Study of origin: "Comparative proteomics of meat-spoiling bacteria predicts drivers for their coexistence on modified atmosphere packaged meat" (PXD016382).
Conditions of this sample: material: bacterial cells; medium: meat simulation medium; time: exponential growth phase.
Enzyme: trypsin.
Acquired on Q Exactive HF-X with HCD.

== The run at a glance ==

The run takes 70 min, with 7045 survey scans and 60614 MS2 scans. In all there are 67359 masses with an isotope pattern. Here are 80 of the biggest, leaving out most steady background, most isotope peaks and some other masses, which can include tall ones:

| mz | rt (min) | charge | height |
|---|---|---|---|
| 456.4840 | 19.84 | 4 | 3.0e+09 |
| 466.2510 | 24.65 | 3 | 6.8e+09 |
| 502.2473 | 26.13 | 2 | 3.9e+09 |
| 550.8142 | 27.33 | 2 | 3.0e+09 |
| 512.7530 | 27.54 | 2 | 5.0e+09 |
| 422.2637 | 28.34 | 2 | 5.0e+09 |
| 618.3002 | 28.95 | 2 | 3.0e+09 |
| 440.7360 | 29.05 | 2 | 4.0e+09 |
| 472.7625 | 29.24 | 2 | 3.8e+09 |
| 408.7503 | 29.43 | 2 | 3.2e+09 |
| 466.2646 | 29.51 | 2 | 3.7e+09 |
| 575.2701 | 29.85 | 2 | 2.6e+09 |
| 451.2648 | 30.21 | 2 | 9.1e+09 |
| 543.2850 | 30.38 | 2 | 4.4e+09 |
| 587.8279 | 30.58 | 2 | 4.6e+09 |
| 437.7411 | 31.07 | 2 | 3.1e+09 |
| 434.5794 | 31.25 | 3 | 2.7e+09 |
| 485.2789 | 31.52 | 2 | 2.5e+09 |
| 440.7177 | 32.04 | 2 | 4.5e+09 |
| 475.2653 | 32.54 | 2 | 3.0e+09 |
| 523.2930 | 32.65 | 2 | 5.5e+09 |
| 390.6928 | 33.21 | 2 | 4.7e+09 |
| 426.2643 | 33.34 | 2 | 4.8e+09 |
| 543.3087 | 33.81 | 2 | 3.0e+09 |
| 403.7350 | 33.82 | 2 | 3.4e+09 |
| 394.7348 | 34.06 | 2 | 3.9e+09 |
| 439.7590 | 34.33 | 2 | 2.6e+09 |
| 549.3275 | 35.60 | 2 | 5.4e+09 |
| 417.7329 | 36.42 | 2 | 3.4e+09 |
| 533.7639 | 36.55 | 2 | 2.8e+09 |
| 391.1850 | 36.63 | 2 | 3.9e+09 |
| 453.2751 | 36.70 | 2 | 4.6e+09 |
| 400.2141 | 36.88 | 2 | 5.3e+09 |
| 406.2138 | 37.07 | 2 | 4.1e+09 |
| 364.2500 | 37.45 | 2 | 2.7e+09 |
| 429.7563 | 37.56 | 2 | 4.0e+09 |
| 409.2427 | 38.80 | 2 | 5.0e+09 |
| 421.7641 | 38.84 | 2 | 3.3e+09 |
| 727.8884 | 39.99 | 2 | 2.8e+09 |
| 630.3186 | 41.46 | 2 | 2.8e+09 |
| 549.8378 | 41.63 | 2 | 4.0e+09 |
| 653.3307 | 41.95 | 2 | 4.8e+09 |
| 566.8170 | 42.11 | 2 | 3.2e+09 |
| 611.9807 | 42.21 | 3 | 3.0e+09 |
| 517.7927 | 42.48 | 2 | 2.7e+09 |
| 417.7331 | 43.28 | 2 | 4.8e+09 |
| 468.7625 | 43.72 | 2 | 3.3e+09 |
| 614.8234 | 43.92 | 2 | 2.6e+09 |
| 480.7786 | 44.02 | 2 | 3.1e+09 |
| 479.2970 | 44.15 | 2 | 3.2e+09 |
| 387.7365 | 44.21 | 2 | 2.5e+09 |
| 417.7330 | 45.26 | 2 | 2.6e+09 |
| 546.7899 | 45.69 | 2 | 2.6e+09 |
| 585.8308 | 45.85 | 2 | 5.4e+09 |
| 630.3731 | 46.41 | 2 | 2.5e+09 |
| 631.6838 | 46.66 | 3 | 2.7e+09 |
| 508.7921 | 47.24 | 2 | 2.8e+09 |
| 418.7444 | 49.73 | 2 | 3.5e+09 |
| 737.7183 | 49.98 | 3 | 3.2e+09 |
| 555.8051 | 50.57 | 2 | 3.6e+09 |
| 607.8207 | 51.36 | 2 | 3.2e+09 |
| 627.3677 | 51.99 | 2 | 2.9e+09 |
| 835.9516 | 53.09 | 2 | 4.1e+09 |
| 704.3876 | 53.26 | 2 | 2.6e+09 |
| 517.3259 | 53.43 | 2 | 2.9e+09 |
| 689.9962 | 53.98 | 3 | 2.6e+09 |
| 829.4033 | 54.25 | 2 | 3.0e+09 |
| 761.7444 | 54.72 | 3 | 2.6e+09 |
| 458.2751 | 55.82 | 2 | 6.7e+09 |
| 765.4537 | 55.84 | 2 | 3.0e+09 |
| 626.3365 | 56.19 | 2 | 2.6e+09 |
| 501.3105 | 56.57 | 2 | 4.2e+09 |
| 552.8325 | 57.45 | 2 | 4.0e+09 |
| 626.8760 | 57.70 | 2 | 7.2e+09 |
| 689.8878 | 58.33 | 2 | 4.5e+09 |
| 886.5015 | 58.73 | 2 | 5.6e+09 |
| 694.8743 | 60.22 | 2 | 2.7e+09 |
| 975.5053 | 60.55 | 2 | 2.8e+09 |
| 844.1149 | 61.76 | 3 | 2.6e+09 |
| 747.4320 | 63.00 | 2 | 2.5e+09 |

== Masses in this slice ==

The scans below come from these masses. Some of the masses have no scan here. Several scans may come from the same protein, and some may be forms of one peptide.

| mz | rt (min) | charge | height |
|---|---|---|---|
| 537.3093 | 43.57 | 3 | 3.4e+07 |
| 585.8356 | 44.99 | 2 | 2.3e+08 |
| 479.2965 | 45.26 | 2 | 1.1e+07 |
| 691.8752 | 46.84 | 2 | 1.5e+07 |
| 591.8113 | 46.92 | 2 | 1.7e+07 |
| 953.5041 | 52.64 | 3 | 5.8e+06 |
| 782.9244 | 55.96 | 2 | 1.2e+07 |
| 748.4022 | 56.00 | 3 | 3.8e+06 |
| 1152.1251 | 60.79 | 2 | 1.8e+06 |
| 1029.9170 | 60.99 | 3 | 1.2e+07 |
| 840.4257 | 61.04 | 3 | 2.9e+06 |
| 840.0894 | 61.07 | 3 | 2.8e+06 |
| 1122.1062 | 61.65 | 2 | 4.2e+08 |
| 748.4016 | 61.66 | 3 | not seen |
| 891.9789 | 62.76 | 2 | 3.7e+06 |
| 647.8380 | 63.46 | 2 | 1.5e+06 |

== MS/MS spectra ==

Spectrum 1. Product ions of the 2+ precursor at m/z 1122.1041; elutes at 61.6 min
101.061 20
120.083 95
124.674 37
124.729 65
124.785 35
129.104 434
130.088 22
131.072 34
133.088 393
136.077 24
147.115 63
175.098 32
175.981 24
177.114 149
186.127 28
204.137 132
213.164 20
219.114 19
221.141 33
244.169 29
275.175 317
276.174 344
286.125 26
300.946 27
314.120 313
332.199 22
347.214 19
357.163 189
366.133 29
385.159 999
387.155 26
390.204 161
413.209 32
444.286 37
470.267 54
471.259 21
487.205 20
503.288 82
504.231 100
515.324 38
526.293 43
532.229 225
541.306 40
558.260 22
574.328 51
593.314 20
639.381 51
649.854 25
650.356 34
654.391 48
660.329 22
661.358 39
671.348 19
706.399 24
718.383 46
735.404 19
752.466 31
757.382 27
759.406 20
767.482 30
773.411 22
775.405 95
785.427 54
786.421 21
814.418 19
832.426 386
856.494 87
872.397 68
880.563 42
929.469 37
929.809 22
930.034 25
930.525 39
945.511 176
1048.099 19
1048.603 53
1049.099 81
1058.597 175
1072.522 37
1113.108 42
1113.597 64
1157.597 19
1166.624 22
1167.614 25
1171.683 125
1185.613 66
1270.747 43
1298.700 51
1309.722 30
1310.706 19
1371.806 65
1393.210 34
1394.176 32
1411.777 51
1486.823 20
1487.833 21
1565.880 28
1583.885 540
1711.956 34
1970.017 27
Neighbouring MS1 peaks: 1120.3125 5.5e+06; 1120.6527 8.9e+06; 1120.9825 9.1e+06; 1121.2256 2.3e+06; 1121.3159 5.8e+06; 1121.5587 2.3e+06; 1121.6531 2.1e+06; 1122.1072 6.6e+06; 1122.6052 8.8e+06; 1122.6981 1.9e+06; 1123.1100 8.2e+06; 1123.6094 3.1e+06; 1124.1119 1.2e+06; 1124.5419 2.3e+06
Best hit: (-17.03)-QMAAFKPDTVILLGGGSALDAGK [0.99]
From: Aldehyde-alcohol dehydrogenase (adhE, A0A9Q3SXY5)
Fragment annotation:
120.083: imm. F
129.104: y1-H2O
130.088: y1-NH3
147.115: y1
186.127: y2-H2O
204.137: y2
213.164: int(VI)
219.114: int(AF)
275.175: y3
276.174: int(FK)
286.125: a3
314.120: b3
347.214: int(AFK)
357.163: a4
385.159: b4
390.204: y4
413.209: int(PDTV)
503.288: y5
504.231: a5
526.293: int(PDTVI)
532.229: b5
574.328: y6
593.314: b11^2
639.381: int(PDTVIL)
649.854: b12^2
650.356: b12^2+i
660.329: b6
661.358: y7
706.399: b13^2
718.383: y8
735.404: y16-NH3^2
757.382: b7
775.405: y9
814.418: y10-H2O
832.426: y10
856.494: y18^2
930.034: y19^2
945.511: y11
1058.597: y12
1072.522: b10
1113.108: parent-H2O^2
1113.597: parent-NH3^2
1171.683: y13
1185.613: b11
1270.747: y14
1298.700: b12
1371.806: y15
1411.777: b13
1486.823: y16
1487.833: y16+i
1565.880: y17-H2O
1583.885: y17

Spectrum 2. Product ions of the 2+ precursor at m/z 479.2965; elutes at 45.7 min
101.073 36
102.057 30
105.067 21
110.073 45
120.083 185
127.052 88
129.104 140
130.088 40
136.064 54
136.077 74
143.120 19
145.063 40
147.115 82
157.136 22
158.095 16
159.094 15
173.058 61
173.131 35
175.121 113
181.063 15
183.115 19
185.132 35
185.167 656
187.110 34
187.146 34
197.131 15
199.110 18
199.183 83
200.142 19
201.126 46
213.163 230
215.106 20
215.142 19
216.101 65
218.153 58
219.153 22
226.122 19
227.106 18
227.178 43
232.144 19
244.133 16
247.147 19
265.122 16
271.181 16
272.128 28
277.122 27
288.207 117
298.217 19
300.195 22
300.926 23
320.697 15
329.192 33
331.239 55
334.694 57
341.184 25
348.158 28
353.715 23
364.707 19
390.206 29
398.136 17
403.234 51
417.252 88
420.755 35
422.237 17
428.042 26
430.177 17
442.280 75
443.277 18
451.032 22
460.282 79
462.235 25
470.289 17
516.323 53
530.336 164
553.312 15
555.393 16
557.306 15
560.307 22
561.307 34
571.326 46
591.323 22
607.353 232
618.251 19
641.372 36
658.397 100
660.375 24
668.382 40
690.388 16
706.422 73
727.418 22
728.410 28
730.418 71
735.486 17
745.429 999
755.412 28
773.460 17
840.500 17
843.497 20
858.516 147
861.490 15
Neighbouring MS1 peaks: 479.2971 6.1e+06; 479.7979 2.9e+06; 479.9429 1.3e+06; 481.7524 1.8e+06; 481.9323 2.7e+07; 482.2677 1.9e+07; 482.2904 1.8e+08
Best hit: VLSQLELR [0.99]
From: Aldehyde-alcohol dehydrogenase (adhE, A0A9Q3SXY5)
Fragment annotation:
101.073: imm. Q
102.057: imm. E
158.095: y1-NH3
173.131: int(LS-CO)
175.121: y1
183.115: int(LS-H2O)
185.167: a2
201.126: int(LS)
213.163: b2
216.101: int(SQ)
271.181: y2-NH3
288.207: y2
300.195: b3
320.697: y5-H2O^2
364.707: y6-NH3^2
417.252: y3
420.755: y7-H2O^2
470.289: parent-H2O^2
530.336: y4
641.372: y5-NH3
658.397: y5
727.418: y6-H2O
728.410: y6-NH3
745.429: y6
840.500: y7-H2O
858.516: y7

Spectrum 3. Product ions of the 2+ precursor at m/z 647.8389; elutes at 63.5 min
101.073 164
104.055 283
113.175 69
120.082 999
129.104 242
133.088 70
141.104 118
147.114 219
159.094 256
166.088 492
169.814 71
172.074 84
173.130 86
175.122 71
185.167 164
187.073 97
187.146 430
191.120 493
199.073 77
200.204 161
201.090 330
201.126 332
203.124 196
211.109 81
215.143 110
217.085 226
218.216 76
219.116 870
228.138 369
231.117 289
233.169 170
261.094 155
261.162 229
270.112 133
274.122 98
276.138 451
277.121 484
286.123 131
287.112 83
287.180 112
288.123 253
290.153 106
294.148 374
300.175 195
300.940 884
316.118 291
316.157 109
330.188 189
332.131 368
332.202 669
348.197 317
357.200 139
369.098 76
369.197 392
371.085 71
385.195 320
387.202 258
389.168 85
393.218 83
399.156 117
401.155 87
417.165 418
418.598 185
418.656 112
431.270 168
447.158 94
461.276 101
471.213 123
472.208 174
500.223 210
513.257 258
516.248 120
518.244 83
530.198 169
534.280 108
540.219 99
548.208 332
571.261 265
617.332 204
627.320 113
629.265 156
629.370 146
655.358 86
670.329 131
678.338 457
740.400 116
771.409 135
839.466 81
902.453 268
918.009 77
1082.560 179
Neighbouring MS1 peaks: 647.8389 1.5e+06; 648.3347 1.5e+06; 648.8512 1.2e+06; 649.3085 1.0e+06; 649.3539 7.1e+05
Best hit: AFIVADPGMVQF [0.99]
From: Aldehyde-alcohol dehydrogenase (adhE, A0A9Q3SXY5)
Fragment annotation:
101.073: imm. Q
104.055: imm. M
120.082: imm. F
166.088: y1
191.120: a2
219.116: b2
270.112: int(DPG)
276.138: y2-H2O
277.121: y2-NH3
286.123: int(PGM)
294.148: y2
332.202: b3
385.195: int(PGMV)
393.218: y3
401.155: int(DPGM)
431.270: b4
513.257: int(PGMVQ)
617.332: b6
678.338: y6
771.409: b8
902.453: b9

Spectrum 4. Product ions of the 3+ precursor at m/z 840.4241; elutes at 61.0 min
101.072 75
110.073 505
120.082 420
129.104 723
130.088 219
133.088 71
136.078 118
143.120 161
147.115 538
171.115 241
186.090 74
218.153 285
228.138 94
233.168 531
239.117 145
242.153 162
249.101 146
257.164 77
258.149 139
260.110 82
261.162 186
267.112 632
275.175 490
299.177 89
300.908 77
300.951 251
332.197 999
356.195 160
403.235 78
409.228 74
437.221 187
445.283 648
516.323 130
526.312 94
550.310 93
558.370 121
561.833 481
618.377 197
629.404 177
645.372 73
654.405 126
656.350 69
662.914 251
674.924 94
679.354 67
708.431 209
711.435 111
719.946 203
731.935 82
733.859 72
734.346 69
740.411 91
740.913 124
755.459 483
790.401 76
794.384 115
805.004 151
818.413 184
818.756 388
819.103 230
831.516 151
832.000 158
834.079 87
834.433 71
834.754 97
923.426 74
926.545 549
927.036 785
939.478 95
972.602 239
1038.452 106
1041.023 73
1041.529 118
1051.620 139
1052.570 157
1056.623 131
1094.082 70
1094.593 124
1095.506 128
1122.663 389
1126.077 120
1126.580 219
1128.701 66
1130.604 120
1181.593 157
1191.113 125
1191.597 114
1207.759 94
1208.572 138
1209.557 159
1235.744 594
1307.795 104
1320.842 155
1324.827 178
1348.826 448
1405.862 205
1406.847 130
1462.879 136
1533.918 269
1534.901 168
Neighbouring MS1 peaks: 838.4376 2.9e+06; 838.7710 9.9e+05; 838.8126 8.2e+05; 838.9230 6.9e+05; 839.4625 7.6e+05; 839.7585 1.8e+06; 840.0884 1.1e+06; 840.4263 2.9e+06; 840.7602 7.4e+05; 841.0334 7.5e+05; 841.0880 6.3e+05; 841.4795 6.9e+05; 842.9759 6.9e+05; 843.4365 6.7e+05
Best hit: HEGILEDEDGIKELFM(+15.99)ELQQK picked at isotope +2 [0.99]
From: Aldehyde-alcohol dehydrogenase (adhE, A0A9Q3SXY5)
Fragment annotation:
101.072: imm. Q
110.073: imm. H
120.082: imm. F
129.104: y1-H2O
130.088: y1-NH3
147.115: y1
239.117: a2
249.101: b2-H2O
257.164: y2-H2O
258.149: y2-NH3
267.112: b2
275.175: y2
403.235: y3
409.228: a4
437.221: b4
516.323: y4
550.310: b5
645.372: y5
679.354: b6
740.411: y12^2
740.913: y12^2+i
794.384: b7
834.079: parent-NH3^3
923.426: b8
939.478: y7
1038.452: b9
1041.023: y17^2
1041.529: y17^2+i
1052.570: y8
1094.082: y19-CH4SO^2
1094.593: y19-CH4SO^2+i
1126.077: y19^2
1126.580: y19^2+i
1181.593: y9
1208.572: b11

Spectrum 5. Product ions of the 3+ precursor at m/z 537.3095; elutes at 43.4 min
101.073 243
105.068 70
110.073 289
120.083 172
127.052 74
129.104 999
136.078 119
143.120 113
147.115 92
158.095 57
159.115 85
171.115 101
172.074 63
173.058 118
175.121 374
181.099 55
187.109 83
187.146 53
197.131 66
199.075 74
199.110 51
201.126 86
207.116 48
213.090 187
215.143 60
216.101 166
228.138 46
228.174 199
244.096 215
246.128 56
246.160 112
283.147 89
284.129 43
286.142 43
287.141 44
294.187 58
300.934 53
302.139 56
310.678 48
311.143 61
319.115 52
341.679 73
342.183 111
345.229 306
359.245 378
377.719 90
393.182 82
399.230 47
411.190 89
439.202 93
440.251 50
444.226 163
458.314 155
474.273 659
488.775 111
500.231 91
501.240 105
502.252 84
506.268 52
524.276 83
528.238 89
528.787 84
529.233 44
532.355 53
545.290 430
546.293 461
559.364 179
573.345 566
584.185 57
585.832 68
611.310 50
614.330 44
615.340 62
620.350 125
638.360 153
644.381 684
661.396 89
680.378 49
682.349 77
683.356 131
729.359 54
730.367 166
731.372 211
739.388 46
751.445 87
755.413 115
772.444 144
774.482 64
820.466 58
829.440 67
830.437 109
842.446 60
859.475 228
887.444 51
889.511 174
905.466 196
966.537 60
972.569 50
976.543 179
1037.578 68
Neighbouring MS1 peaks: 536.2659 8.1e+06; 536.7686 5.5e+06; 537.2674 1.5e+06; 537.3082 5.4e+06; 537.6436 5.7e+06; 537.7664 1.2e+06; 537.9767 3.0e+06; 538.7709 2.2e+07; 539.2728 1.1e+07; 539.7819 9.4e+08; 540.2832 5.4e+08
Best hit: VKPDPTLSQAVDIAR [0.99]
From: Aldehyde-alcohol dehydrogenase (adhE, A0A9Q3SXY5)
Fragment annotation:
101.073: imm. Q
158.095: y1-NH3
175.121: y1
228.174: b2
246.160: y2
286.142: int(AVD)
287.141: int(SQA)
310.678: b6-H2O^2
359.245: y3
377.719: y7-H2O^2
399.230: int(PTLS)
411.190: int(PDPT)
474.273: y4
524.276: int(PDPTL)
573.345: y5
585.832: y11^2
611.310: int(PDPTLS)
620.350: b6-H2O
638.360: b6
644.381: y6
751.445: b7
755.413: y7-NH3
772.444: y7
820.466: b8-H2O
842.446: y8-NH3
859.475: y8
966.537: b9
972.569: y9
1037.578: b10

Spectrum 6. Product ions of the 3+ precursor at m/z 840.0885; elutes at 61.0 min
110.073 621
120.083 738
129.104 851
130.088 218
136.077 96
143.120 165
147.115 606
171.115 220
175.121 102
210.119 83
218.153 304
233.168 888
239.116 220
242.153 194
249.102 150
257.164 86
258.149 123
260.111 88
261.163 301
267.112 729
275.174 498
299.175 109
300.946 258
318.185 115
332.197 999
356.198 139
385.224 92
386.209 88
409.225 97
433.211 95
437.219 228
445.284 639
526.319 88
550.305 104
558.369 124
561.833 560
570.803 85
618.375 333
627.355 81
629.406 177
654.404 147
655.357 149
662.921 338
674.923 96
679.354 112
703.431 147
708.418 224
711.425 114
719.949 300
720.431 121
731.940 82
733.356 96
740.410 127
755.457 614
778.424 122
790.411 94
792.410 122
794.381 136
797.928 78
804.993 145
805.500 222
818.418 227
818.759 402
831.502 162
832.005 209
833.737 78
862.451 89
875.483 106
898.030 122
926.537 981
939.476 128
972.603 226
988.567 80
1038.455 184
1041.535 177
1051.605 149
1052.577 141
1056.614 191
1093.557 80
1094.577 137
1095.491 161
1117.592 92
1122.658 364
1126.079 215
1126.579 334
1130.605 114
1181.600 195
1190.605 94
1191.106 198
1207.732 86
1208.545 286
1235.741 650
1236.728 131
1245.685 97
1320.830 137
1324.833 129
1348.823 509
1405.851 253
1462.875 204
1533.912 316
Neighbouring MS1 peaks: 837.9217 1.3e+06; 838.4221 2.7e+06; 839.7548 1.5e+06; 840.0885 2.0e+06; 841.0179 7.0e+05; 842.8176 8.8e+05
Best hit: HEGILEDEDGIKELFM(+15.99)ELQQK picked at isotope +1 [0.99]
From: Aldehyde-alcohol dehydrogenase (adhE, A0A9Q3SXY5)
Fragment annotation:
110.073: imm. H
120.083: imm. F
129.104: y1-H2O
130.088: y1-NH3
147.115: y1
239.116: a2
249.102: b2-H2O
257.164: y2-H2O
258.149: y2-NH3
267.112: b2
275.174: y2
385.224: y3-H2O
386.209: y3-NH3
409.225: a4
437.219: b4
550.305: b5
627.355: y5-H2O
655.357: y10^2
679.354: b6
733.356: b13^2
740.410: y12^2
792.410: y6
794.381: b7
797.928: y13^2
862.451: y14^2
939.476: y7
988.567: y8-CH4SO
1038.455: b9
1052.577: y8
1095.491: b10
1126.079: y19^2
1126.579: y19^2+i
1181.600: y9
1190.605: y20^2
1191.106: y20^2+i
1208.545: b11

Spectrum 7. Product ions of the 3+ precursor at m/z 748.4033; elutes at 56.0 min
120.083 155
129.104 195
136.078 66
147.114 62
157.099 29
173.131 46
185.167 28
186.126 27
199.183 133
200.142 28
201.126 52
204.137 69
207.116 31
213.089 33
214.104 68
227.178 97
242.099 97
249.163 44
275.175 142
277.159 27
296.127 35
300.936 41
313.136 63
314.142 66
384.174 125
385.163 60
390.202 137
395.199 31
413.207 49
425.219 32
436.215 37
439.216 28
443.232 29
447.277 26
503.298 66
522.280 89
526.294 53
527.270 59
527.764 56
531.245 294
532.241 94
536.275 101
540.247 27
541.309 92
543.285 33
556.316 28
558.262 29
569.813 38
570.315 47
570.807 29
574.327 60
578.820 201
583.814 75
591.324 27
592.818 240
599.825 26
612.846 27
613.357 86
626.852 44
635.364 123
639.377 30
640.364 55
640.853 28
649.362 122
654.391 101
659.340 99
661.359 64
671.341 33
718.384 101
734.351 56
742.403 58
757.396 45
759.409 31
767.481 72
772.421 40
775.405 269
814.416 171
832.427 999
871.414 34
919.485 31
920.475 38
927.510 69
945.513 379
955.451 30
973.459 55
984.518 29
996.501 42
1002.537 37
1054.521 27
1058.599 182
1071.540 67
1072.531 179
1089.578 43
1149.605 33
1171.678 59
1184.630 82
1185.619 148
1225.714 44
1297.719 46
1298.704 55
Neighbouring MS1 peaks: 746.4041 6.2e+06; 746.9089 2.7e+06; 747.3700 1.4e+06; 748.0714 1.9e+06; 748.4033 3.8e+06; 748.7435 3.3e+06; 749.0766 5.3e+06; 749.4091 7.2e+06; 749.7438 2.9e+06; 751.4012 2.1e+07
The same neutral mass as scan 1, in a different charge state, but 6 min earlier. The peaks in common include scan 1's y6, y7, y8, y9, y10, y11, y12 and y13.
Best hit: (-17.03)-QMAAFKPDTVILLGGGSALDAGK [0.99]
From: Aldehyde-alcohol dehydrogenase (adhE, A0A9Q3SXY5)
Fragment annotation:
120.083: imm. F
129.104: y1-H2O
147.114: y1
173.131: int(TV-CO)
186.126: y2-H2O
199.183: int(IL-CO)
201.126: int(TV)
204.137: y2
213.089: int(PD)
227.178: int(IL)
275.175: y3
385.163: b4
390.202: y4
413.207: int(PDTV)
526.294: int(PDTVI)
527.764: b10-H2O^2
556.316: y6-H2O
574.327: y6
639.377: int(PDTVIL)
640.853: b12-H2O^2
661.359: y7
718.384: y8
742.403: parent-H2O^3
757.396: y9-H2O
775.405: y9
814.416: y10-H2O
832.427: y10
927.510: b19^2
945.513: y11
955.451: b9-H2O
973.459: b9
1054.521: b10-H2O
1058.599: y12
1072.531: b10
1171.678: y13
1185.619: b11
1298.704: b12

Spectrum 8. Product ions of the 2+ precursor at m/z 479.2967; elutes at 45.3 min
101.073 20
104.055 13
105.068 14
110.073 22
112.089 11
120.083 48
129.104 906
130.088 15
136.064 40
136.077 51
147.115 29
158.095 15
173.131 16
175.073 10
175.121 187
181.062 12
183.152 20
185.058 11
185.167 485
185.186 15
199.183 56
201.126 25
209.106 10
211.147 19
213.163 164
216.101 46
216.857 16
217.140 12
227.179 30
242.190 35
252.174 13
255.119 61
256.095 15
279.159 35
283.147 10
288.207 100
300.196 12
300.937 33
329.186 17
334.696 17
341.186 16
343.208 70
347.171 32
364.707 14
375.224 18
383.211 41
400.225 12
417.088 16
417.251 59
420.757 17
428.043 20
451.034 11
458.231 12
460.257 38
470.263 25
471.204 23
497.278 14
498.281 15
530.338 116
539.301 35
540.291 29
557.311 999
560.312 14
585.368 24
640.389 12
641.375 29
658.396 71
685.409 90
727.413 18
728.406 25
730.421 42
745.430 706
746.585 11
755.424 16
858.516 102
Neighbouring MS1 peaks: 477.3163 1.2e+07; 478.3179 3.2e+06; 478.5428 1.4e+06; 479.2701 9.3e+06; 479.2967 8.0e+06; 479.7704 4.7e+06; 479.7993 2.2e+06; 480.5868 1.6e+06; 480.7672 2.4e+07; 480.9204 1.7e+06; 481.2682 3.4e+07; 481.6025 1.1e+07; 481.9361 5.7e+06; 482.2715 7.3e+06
Same precursor as scan 2 and at about the same time. The peaks in common include that scan's b3, y1, y2, y3, y4, y5, y6 and y7.
Best hit: VLSQLELR [0.99]
From: Aldehyde-alcohol dehydrogenase (adhE, A0A9Q3SXY5)
Fragment annotation:
101.073: imm. Q
112.089: imm. R-NH3
158.095: y1-NH3
175.121: y1
185.167: a2
213.163: b2
288.207: y2
300.196: b3
329.186: int(LSQ)
364.707: y6-NH3^2
400.225: y3-NH3
417.251: y3
420.757: y7-H2O^2
458.231: int(SQLE)
530.338: y4
640.389: y5-H2O
641.375: y5-NH3
658.396: y5
727.413: y6-H2O
728.406: y6-NH3
745.430: y6
858.516: y7

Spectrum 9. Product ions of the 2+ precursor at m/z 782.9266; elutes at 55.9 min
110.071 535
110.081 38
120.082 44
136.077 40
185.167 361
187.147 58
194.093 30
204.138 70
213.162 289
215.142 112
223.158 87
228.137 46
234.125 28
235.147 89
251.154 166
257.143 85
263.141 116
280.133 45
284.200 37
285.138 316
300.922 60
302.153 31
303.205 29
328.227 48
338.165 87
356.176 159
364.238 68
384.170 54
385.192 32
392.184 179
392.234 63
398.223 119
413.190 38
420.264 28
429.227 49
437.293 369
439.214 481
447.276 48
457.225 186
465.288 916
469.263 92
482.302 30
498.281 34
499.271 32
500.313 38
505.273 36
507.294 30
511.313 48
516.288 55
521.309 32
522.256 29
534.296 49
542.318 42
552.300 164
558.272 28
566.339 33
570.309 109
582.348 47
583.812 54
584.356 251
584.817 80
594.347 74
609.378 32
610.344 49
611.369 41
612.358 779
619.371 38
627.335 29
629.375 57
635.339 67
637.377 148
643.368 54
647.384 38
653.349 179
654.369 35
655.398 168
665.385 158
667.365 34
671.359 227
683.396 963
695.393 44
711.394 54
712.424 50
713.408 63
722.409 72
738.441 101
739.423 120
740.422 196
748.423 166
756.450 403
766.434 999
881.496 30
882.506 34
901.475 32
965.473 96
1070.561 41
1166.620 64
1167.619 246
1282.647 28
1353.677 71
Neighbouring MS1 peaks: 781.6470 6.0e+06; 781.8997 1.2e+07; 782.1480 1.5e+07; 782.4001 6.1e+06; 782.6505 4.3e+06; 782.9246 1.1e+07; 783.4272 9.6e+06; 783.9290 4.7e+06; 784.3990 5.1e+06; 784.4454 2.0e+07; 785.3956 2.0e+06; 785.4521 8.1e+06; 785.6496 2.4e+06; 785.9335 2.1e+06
Best hit: IVADPGMVQFGFVGK [0.35]; else anything else [0.65]
From: Aldehyde-alcohol dehydrogenase (adhE, A0A9Q3SXY5), if the peptide is right
Fragment annotation:
120.082: imm. F
185.167: a2
204.138: y2
213.162: b2
284.200: b3
303.205: y3
507.294: y5
583.812: y11^2
654.369: y6
881.496: y8
882.506: y8+i
1166.620: y11

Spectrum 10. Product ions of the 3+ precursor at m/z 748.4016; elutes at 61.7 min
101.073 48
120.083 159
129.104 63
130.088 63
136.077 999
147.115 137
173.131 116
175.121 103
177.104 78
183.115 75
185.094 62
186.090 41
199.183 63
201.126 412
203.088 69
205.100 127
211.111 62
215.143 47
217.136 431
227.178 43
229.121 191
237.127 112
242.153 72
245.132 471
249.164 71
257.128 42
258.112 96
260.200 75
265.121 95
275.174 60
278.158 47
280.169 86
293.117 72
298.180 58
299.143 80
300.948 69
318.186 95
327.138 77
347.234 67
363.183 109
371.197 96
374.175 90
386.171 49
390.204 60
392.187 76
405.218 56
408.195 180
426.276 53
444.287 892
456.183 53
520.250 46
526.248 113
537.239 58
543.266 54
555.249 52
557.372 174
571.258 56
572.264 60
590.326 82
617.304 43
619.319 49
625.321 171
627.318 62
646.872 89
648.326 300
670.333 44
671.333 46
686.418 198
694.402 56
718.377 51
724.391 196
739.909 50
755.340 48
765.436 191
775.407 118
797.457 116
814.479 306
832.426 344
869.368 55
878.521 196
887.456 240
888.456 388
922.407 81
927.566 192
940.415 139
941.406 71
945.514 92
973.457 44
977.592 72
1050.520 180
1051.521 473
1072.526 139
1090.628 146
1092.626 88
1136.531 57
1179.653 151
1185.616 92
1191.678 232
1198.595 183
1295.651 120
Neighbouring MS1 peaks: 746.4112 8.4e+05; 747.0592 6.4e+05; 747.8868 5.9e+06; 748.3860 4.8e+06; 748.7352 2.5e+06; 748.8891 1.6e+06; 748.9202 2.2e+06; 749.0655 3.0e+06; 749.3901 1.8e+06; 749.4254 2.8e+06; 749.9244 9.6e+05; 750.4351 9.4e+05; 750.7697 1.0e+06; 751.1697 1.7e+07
The same precursor as scan 7, but 6 min later. The peaks in common include scan 7's b11, y1, y3, y4, y8, y9, y10 and y11.
Best hit: (-17.03)-QMAAFKPDTVILLGGGSALDAGK [0.90]
From: Aldehyde-alcohol dehydrogenase (adhE, A0A9Q3SXY5)
Fragment annotation:
101.073: imm. Q
120.083: imm. F
129.104: y1-H2O
130.088: y1-NH3
147.115: y1
275.174: y3
390.204: y4
718.377: y8
775.407: y9
832.426: y10
945.514: y11
973.457: b9
1072.526: b10
1185.616: b11
Probable second peptide in the scan: GFLSDVIAEVYKR (2+), giving y1 175.121, b2 205.100, b3 318.186, b4 405.218, b5 520.250, b6 619.319, y6 765.436, y7 878.521, y8 977.592, y10 1179.653

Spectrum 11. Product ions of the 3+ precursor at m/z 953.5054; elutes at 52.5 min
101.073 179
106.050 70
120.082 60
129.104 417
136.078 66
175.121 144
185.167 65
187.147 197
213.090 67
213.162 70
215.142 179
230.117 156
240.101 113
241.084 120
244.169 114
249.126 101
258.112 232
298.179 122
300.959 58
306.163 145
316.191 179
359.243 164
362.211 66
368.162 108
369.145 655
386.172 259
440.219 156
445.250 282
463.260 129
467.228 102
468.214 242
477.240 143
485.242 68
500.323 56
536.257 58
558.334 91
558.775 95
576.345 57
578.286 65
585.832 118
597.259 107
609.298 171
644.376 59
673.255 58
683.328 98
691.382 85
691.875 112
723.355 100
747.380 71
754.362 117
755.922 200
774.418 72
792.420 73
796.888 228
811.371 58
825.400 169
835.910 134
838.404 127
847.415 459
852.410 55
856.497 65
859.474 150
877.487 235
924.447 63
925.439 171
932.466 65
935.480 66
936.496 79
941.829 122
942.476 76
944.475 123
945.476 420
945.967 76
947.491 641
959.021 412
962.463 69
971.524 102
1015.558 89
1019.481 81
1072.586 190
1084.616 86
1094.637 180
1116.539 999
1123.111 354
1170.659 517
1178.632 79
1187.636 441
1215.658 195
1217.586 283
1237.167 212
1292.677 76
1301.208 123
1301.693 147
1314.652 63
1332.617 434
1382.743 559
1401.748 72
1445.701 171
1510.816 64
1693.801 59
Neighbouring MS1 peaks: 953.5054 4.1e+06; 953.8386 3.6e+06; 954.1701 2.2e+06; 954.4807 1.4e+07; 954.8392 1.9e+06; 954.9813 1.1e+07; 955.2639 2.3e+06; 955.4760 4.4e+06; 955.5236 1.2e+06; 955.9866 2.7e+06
Relative to scan 5, the neutral mass is about 1248.59 Da heavier. Recurring here: that scan's y1, y3, y6, y8 and y11^2.
Best hit: QEQVETNIYGSVKPDPTLSQAVDIAR [0.99]
From: Aldehyde-alcohol dehydrogenase (adhE, A0A9Q3SXY5)
Fragment annotation:
101.073: a1
136.078: imm. Y
175.121: y1
213.090: int(PD)
230.117: a2
240.101: b2-H2O
241.084: b2-NH3
258.112: b2
359.243: y3
368.162: b3-H2O
369.145: b3-NH3
386.172: b3
467.228: b4-H2O
468.214: b4-NH3
485.242: b4
585.832: y11^2
597.259: b5-NH3
644.376: y6
691.875: y13^2
755.922: y14^2
811.371: b7-H2O
835.910: b15-H2O^2
859.474: y8
877.487: y17^2
924.447: b8-H2O
925.439: b8-NH3
942.476: b8
947.491: parent-H2O^3
959.021: y18^2
1015.558: y19^2
1072.586: y20^2
1123.111: y21^2
1170.659: y11
1178.632: y22-H2O^2
1187.636: y22^2
1237.167: y23^2
1292.677: y24-NH3^2
1301.208: y24^2
1382.743: y13
Probable second peptide in the scan: TITFLDTPGHAAFTEMR (2+), giving b2 215.142, y2 306.163, b3 316.191, b4 463.260, y4 536.257, b5 576.345, y5 683.328, y6 754.362, b7 792.420, y7 825.400, y8 962.463, y9 1019.481, y10 1116.539, y11 1217.586, y12 1332.617, y13 1445.701

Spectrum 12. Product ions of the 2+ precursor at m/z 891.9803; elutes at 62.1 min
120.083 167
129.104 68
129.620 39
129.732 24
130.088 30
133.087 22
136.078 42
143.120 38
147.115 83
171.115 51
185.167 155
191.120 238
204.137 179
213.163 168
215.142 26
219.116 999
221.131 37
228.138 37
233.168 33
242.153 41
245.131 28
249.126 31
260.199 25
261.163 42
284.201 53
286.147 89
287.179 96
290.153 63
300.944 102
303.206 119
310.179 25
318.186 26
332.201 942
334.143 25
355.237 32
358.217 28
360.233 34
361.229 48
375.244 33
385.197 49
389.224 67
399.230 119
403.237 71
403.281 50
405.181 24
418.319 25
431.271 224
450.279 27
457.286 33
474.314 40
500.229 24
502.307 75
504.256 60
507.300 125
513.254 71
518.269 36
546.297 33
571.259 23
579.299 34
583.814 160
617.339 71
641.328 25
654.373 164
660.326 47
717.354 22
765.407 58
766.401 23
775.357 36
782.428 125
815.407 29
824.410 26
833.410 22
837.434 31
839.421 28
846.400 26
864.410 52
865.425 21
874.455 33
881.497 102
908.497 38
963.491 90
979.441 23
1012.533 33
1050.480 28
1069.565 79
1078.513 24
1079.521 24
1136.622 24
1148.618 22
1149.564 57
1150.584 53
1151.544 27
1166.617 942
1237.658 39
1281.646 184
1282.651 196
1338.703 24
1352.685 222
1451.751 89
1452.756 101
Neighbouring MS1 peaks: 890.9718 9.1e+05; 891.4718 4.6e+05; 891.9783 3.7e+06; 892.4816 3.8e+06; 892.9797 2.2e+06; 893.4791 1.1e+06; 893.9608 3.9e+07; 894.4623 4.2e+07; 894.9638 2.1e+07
Compared with scan 3, the neutral mass is about 488.28 Da heavier. The peaks in common include that scan's b2, b3, b4 and b6. Moved by the same mass: that scan's y1 to 654.373 (y6 here), y2 to 782.428 (y7 here), y3 to 881.497 (y8 here), y6 to 1166.617 (y11 here).
Best hit: AFIVADPGMVQFGFVGK [0.99]
From: Aldehyde-alcohol dehydrogenase (adhE, A0A9Q3SXY5)
Fragment annotation:
120.083: imm. F
129.104: y1-H2O
130.088: y1-NH3
143.120: int(VA-CO)
147.115: y1
171.115: int(VA)
185.167: int(IV-CO)
191.120: a2
204.137: y2
213.163: int(IV)
219.116: b2
228.138: int(VQ)
233.168: int(FI-CO)
261.163: int(FI)
284.201: int(IVA)
303.206: y3
332.201: b3
360.233: int(FIV)
385.197: int(PGMV)
399.230: int(IVAD)
431.271: b4
450.279: y4
474.314: a5
502.307: b5
507.300: y5
513.254: int(PGMVQ)
583.814: y11^2
617.339: b6
641.328: y12^2
654.373: y6
660.326: int(PGMVQF)
765.407: y7-NH3
782.428: y7
881.497: y8
1012.533: y9
1069.565: y10
1166.617: y11
1281.646: y12
1282.651: y12+i
1352.685: y13
1451.751: y14
1452.756: y14+i

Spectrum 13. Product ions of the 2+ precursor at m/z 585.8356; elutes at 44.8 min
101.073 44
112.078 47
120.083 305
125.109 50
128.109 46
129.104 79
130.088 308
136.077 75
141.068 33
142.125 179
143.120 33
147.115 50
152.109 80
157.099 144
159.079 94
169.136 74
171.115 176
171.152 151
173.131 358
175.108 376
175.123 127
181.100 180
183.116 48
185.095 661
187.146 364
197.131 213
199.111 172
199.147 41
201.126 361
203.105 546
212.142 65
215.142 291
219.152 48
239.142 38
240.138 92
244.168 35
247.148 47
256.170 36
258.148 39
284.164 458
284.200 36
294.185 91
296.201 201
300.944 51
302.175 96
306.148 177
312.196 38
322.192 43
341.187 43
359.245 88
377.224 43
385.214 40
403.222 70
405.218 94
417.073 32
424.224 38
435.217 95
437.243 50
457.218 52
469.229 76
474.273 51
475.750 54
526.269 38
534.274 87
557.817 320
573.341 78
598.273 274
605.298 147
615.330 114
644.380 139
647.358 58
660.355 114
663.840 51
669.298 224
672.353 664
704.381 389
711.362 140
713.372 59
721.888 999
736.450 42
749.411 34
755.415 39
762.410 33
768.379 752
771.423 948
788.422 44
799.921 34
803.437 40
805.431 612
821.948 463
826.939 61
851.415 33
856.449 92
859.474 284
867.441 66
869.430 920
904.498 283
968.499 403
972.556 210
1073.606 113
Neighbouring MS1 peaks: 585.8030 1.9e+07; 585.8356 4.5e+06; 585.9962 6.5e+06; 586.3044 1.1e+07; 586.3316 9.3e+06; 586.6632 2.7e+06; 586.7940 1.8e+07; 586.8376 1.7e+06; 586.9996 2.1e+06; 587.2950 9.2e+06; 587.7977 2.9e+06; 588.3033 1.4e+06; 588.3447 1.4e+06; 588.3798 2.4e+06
Compared with scan 5, this peptide measures about 439.25 Da lighter. Shared peaks include scan 5's y1, y3, y4, y5, y6, y8 and y9. Shifted by that mass: scan 5's b6 to 199.111 (b2 here), b7 to 312.196 (b3 here).
Best hit: PTLSQAVDIAR [0.90]
From: Aldehyde-alcohol dehydrogenase (adhE, A0A9Q3SXY5)
Fragment annotation:
101.073: imm. Q
171.115: a2
175.123: y1
181.100: b2-H2O
199.111: b2
284.200: a3
294.185: b3-H2O
312.196: b3
359.245: y3
474.273: y4
573.341: y5
644.380: y6
755.415: y7-NH3
859.474: y8
972.556: y9
1073.606: y10

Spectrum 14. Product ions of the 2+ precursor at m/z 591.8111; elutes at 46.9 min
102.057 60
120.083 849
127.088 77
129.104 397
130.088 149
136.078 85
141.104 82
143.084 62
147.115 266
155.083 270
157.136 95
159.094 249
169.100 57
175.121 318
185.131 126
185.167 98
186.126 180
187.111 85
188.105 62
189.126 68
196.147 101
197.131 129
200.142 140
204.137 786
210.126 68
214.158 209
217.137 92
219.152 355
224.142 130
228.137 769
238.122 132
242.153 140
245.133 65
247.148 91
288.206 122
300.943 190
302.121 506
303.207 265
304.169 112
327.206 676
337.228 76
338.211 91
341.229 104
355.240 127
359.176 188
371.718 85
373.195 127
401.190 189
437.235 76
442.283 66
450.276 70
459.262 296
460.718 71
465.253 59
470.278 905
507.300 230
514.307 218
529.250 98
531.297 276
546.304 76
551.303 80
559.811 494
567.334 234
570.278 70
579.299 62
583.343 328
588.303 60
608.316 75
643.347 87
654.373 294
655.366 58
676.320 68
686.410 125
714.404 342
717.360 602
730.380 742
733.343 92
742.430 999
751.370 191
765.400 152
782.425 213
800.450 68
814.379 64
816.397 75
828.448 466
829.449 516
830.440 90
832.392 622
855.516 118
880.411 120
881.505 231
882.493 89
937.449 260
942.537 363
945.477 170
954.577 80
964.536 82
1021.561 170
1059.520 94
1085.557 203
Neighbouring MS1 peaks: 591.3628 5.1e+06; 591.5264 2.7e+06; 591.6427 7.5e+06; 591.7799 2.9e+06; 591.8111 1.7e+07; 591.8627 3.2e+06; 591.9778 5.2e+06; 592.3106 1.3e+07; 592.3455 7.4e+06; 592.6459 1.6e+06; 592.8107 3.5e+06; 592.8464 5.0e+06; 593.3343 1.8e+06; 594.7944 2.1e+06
Relative to scan 12, this peptide measures about 600.34 Da lighter. The peaks in common include scan 12's y1, y2, y3, y4, y5, y6, y7 and y8.
Best hit: PGM(+15.99)VQFGFVGK [0.99]
From: Aldehyde-alcohol dehydrogenase (adhE, A0A9Q3SXY5)
Fragment annotation:
120.083: imm. F
127.088: a2
129.104: y1-H2O
130.088: y1-NH3
147.115: y1
155.083: b2
186.126: y2-H2O
187.111: y2-NH3
204.137: y2
238.122: b3-CH4SO
302.121: b3
303.207: y3
304.169: int(GFV)
373.195: a4
401.190: b4
450.276: y4
465.253: b5-CH4SO
507.300: y5
529.250: b5
559.811: parent-CH4SO^2
654.373: y6
676.320: b6
733.343: b7
765.400: y7-NH3
782.425: y7
880.411: b8
881.505: y8
964.536: y9-CH4SO
1021.561: y10-CH4SO
1085.557: y10

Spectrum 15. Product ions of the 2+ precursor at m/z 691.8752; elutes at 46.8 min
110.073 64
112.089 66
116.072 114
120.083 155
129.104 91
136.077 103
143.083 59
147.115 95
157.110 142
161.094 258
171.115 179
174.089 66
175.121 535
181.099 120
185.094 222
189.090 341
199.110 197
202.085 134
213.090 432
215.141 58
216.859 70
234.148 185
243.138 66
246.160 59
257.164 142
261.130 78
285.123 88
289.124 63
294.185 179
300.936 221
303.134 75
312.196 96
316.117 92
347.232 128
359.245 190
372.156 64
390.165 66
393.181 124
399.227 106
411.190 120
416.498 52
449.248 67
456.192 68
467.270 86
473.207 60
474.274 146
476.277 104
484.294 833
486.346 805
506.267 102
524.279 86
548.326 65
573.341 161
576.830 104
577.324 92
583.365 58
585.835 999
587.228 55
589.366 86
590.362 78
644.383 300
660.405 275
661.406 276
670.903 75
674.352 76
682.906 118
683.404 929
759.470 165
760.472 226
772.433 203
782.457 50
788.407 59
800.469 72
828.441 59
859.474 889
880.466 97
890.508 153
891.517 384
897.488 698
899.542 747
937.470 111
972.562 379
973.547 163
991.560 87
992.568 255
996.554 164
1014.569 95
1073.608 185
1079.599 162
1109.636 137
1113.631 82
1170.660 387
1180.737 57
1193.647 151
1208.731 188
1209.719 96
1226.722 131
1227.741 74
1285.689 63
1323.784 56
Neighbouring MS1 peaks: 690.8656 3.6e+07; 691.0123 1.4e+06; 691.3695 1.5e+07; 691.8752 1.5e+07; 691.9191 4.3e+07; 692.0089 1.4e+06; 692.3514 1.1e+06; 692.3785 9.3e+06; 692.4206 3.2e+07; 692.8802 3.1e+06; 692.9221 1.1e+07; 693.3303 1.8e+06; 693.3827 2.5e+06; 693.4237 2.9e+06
Compared with scan 13, this peptide measures about 212.08 Da heavier. The peaks in common include that scan's y1, y3, y4, y5, y6, y8, y9 and y10. Moved by the same mass: scan 13's b2 to 411.190 (b4 here), b3 to 524.279 (b5 here).
Best hit: PDPTLSQAVDIAR [0.99]
From: Aldehyde-alcohol dehydrogenase (adhE, A0A9Q3SXY5)
Fragment annotation:
112.089: imm. R-NH3
157.110: y1-H2O
175.121: y1
185.094: a2
213.090: b2
246.160: y2
294.185: int(PTL-H2O)
312.196: int(PTL)
359.245: y3
393.181: b4-H2O
399.227: int(PTLS)
411.190: b4
474.274: y4
506.267: b5-H2O
524.279: b5
573.341: y5
576.830: y11-H2O^2
577.324: y11-NH3^2
585.835: y11^2
644.383: y6
859.474: y8
972.562: y9
1073.608: y10
1170.660: y11
1285.689: y12

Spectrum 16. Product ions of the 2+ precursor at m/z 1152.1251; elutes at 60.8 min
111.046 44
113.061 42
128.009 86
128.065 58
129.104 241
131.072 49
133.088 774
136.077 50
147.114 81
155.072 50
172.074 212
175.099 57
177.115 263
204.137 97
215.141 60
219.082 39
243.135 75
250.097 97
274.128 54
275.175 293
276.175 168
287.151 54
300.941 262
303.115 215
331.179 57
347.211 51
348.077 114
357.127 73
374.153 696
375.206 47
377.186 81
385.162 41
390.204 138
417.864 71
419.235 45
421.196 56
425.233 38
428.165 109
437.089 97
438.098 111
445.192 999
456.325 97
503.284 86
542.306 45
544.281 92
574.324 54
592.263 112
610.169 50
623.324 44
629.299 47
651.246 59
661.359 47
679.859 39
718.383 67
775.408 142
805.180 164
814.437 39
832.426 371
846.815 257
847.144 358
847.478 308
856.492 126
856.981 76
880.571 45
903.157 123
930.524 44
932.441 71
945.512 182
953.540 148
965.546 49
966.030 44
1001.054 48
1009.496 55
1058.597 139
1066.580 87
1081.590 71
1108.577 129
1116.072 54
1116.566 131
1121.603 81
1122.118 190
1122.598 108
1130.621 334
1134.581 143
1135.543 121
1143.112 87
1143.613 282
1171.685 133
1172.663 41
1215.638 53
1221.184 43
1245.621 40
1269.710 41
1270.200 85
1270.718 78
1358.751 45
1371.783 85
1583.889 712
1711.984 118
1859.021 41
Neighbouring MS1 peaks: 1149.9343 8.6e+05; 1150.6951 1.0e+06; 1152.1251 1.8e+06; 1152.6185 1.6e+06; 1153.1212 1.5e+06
Relative to scan 1, this peptide measures about 60.04 Da heavier. Shared peaks include that scan's y9, y10, y11, y12, y13, y15, y17 and y18^2. Moved by the same mass, divided by the ion's charge: scan 1's b3 to 374.153, b4 to 445.192, b5 to 592.263, b11^2 to 623.324, b12 to 1358.751.
Best hit: (+43.01)-QMAAFKPDTVILLGGGSALDAGK [0.90]
From: Aldehyde-alcohol dehydrogenase (adhE, A0A9Q3SXY5)
Fragment annotation:
129.104: y1-H2O
147.114: y1
172.074: b1
204.137: y2
274.128: int(MAA)
275.175: y3
276.175: int(FK)
303.115: b2
347.211: int(AFK)
357.127: b3-NH3
374.153: b3
390.204: y4
421.196: int(MAAF)
428.165: b4-NH3
445.192: b4
503.284: y5
574.324: y6
592.263: b5
623.324: b11^2
661.359: y7
679.859: b12^2
718.383: y8
775.408: y9
832.426: y10
847.478: y18-H2O^2
856.492: y18^2
932.441: b8
945.512: y11
965.546: y20^2
1001.054: y21^2
1058.597: y12
1066.580: y22^2
1143.112: parent-H2O^2
1143.613: parent-NH3^2
1171.685: y13
1245.621: b11
1358.751: b12
1371.783: y15
1583.889: y17
1711.984: y18
1859.021: y19

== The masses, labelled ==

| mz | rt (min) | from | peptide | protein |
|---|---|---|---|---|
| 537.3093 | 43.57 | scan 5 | VKPDPTLSQAVDIAR | adhE |
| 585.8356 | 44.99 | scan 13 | PTLSQAVDIAR | adhE |
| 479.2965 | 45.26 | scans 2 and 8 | VLSQLELR | adhE |
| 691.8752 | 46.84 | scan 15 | PDPTLSQAVDIAR | adhE |
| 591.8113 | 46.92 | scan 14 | PGM(+15.99)VQFGFVGK | adhE |
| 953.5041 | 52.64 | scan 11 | QEQVETNIYGSVKPDPTLSQAVDIAR | adhE |
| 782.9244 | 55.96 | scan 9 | IVADPGMVQFGFVGK (only a guess) | adhE, if the peptide is right |
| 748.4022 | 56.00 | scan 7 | (-17.03)-QMAAFKPDTVILLGGGSALDAGK | adhE |
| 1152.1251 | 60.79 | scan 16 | (+43.01)-QMAAFKPDTVILLGGGSALDAGK | adhE |
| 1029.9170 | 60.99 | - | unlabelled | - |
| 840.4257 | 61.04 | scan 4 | HEGILEDEDGIKELFM(+15.99)ELQQK picked at isotope +2 | adhE |
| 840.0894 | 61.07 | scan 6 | HEGILEDEDGIKELFM(+15.99)ELQQK picked at isotope +1 | adhE |
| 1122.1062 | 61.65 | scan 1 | (-17.03)-QMAAFKPDTVILLGGGSALDAGK | adhE |
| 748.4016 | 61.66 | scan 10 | (-17.03)-QMAAFKPDTVILLGGGSALDAGK | adhE |
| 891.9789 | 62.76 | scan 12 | AFIVADPGMVQFGFVGK | adhE |
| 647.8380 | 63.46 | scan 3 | AFIVADPGMVQF | adhE |

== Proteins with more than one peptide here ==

- Scans 1, 2, 3, 4, 5, 6, 7, 8, 10, 11, 12, 13, 14, 15 and 16: 10 peptides of Aldehyde-alcohol dehydrogenase (adhE, A0A9Q3SXY5). These scans cover residues 503-576 and 588-608 of its 900 residues. Scan 9 may belong here too.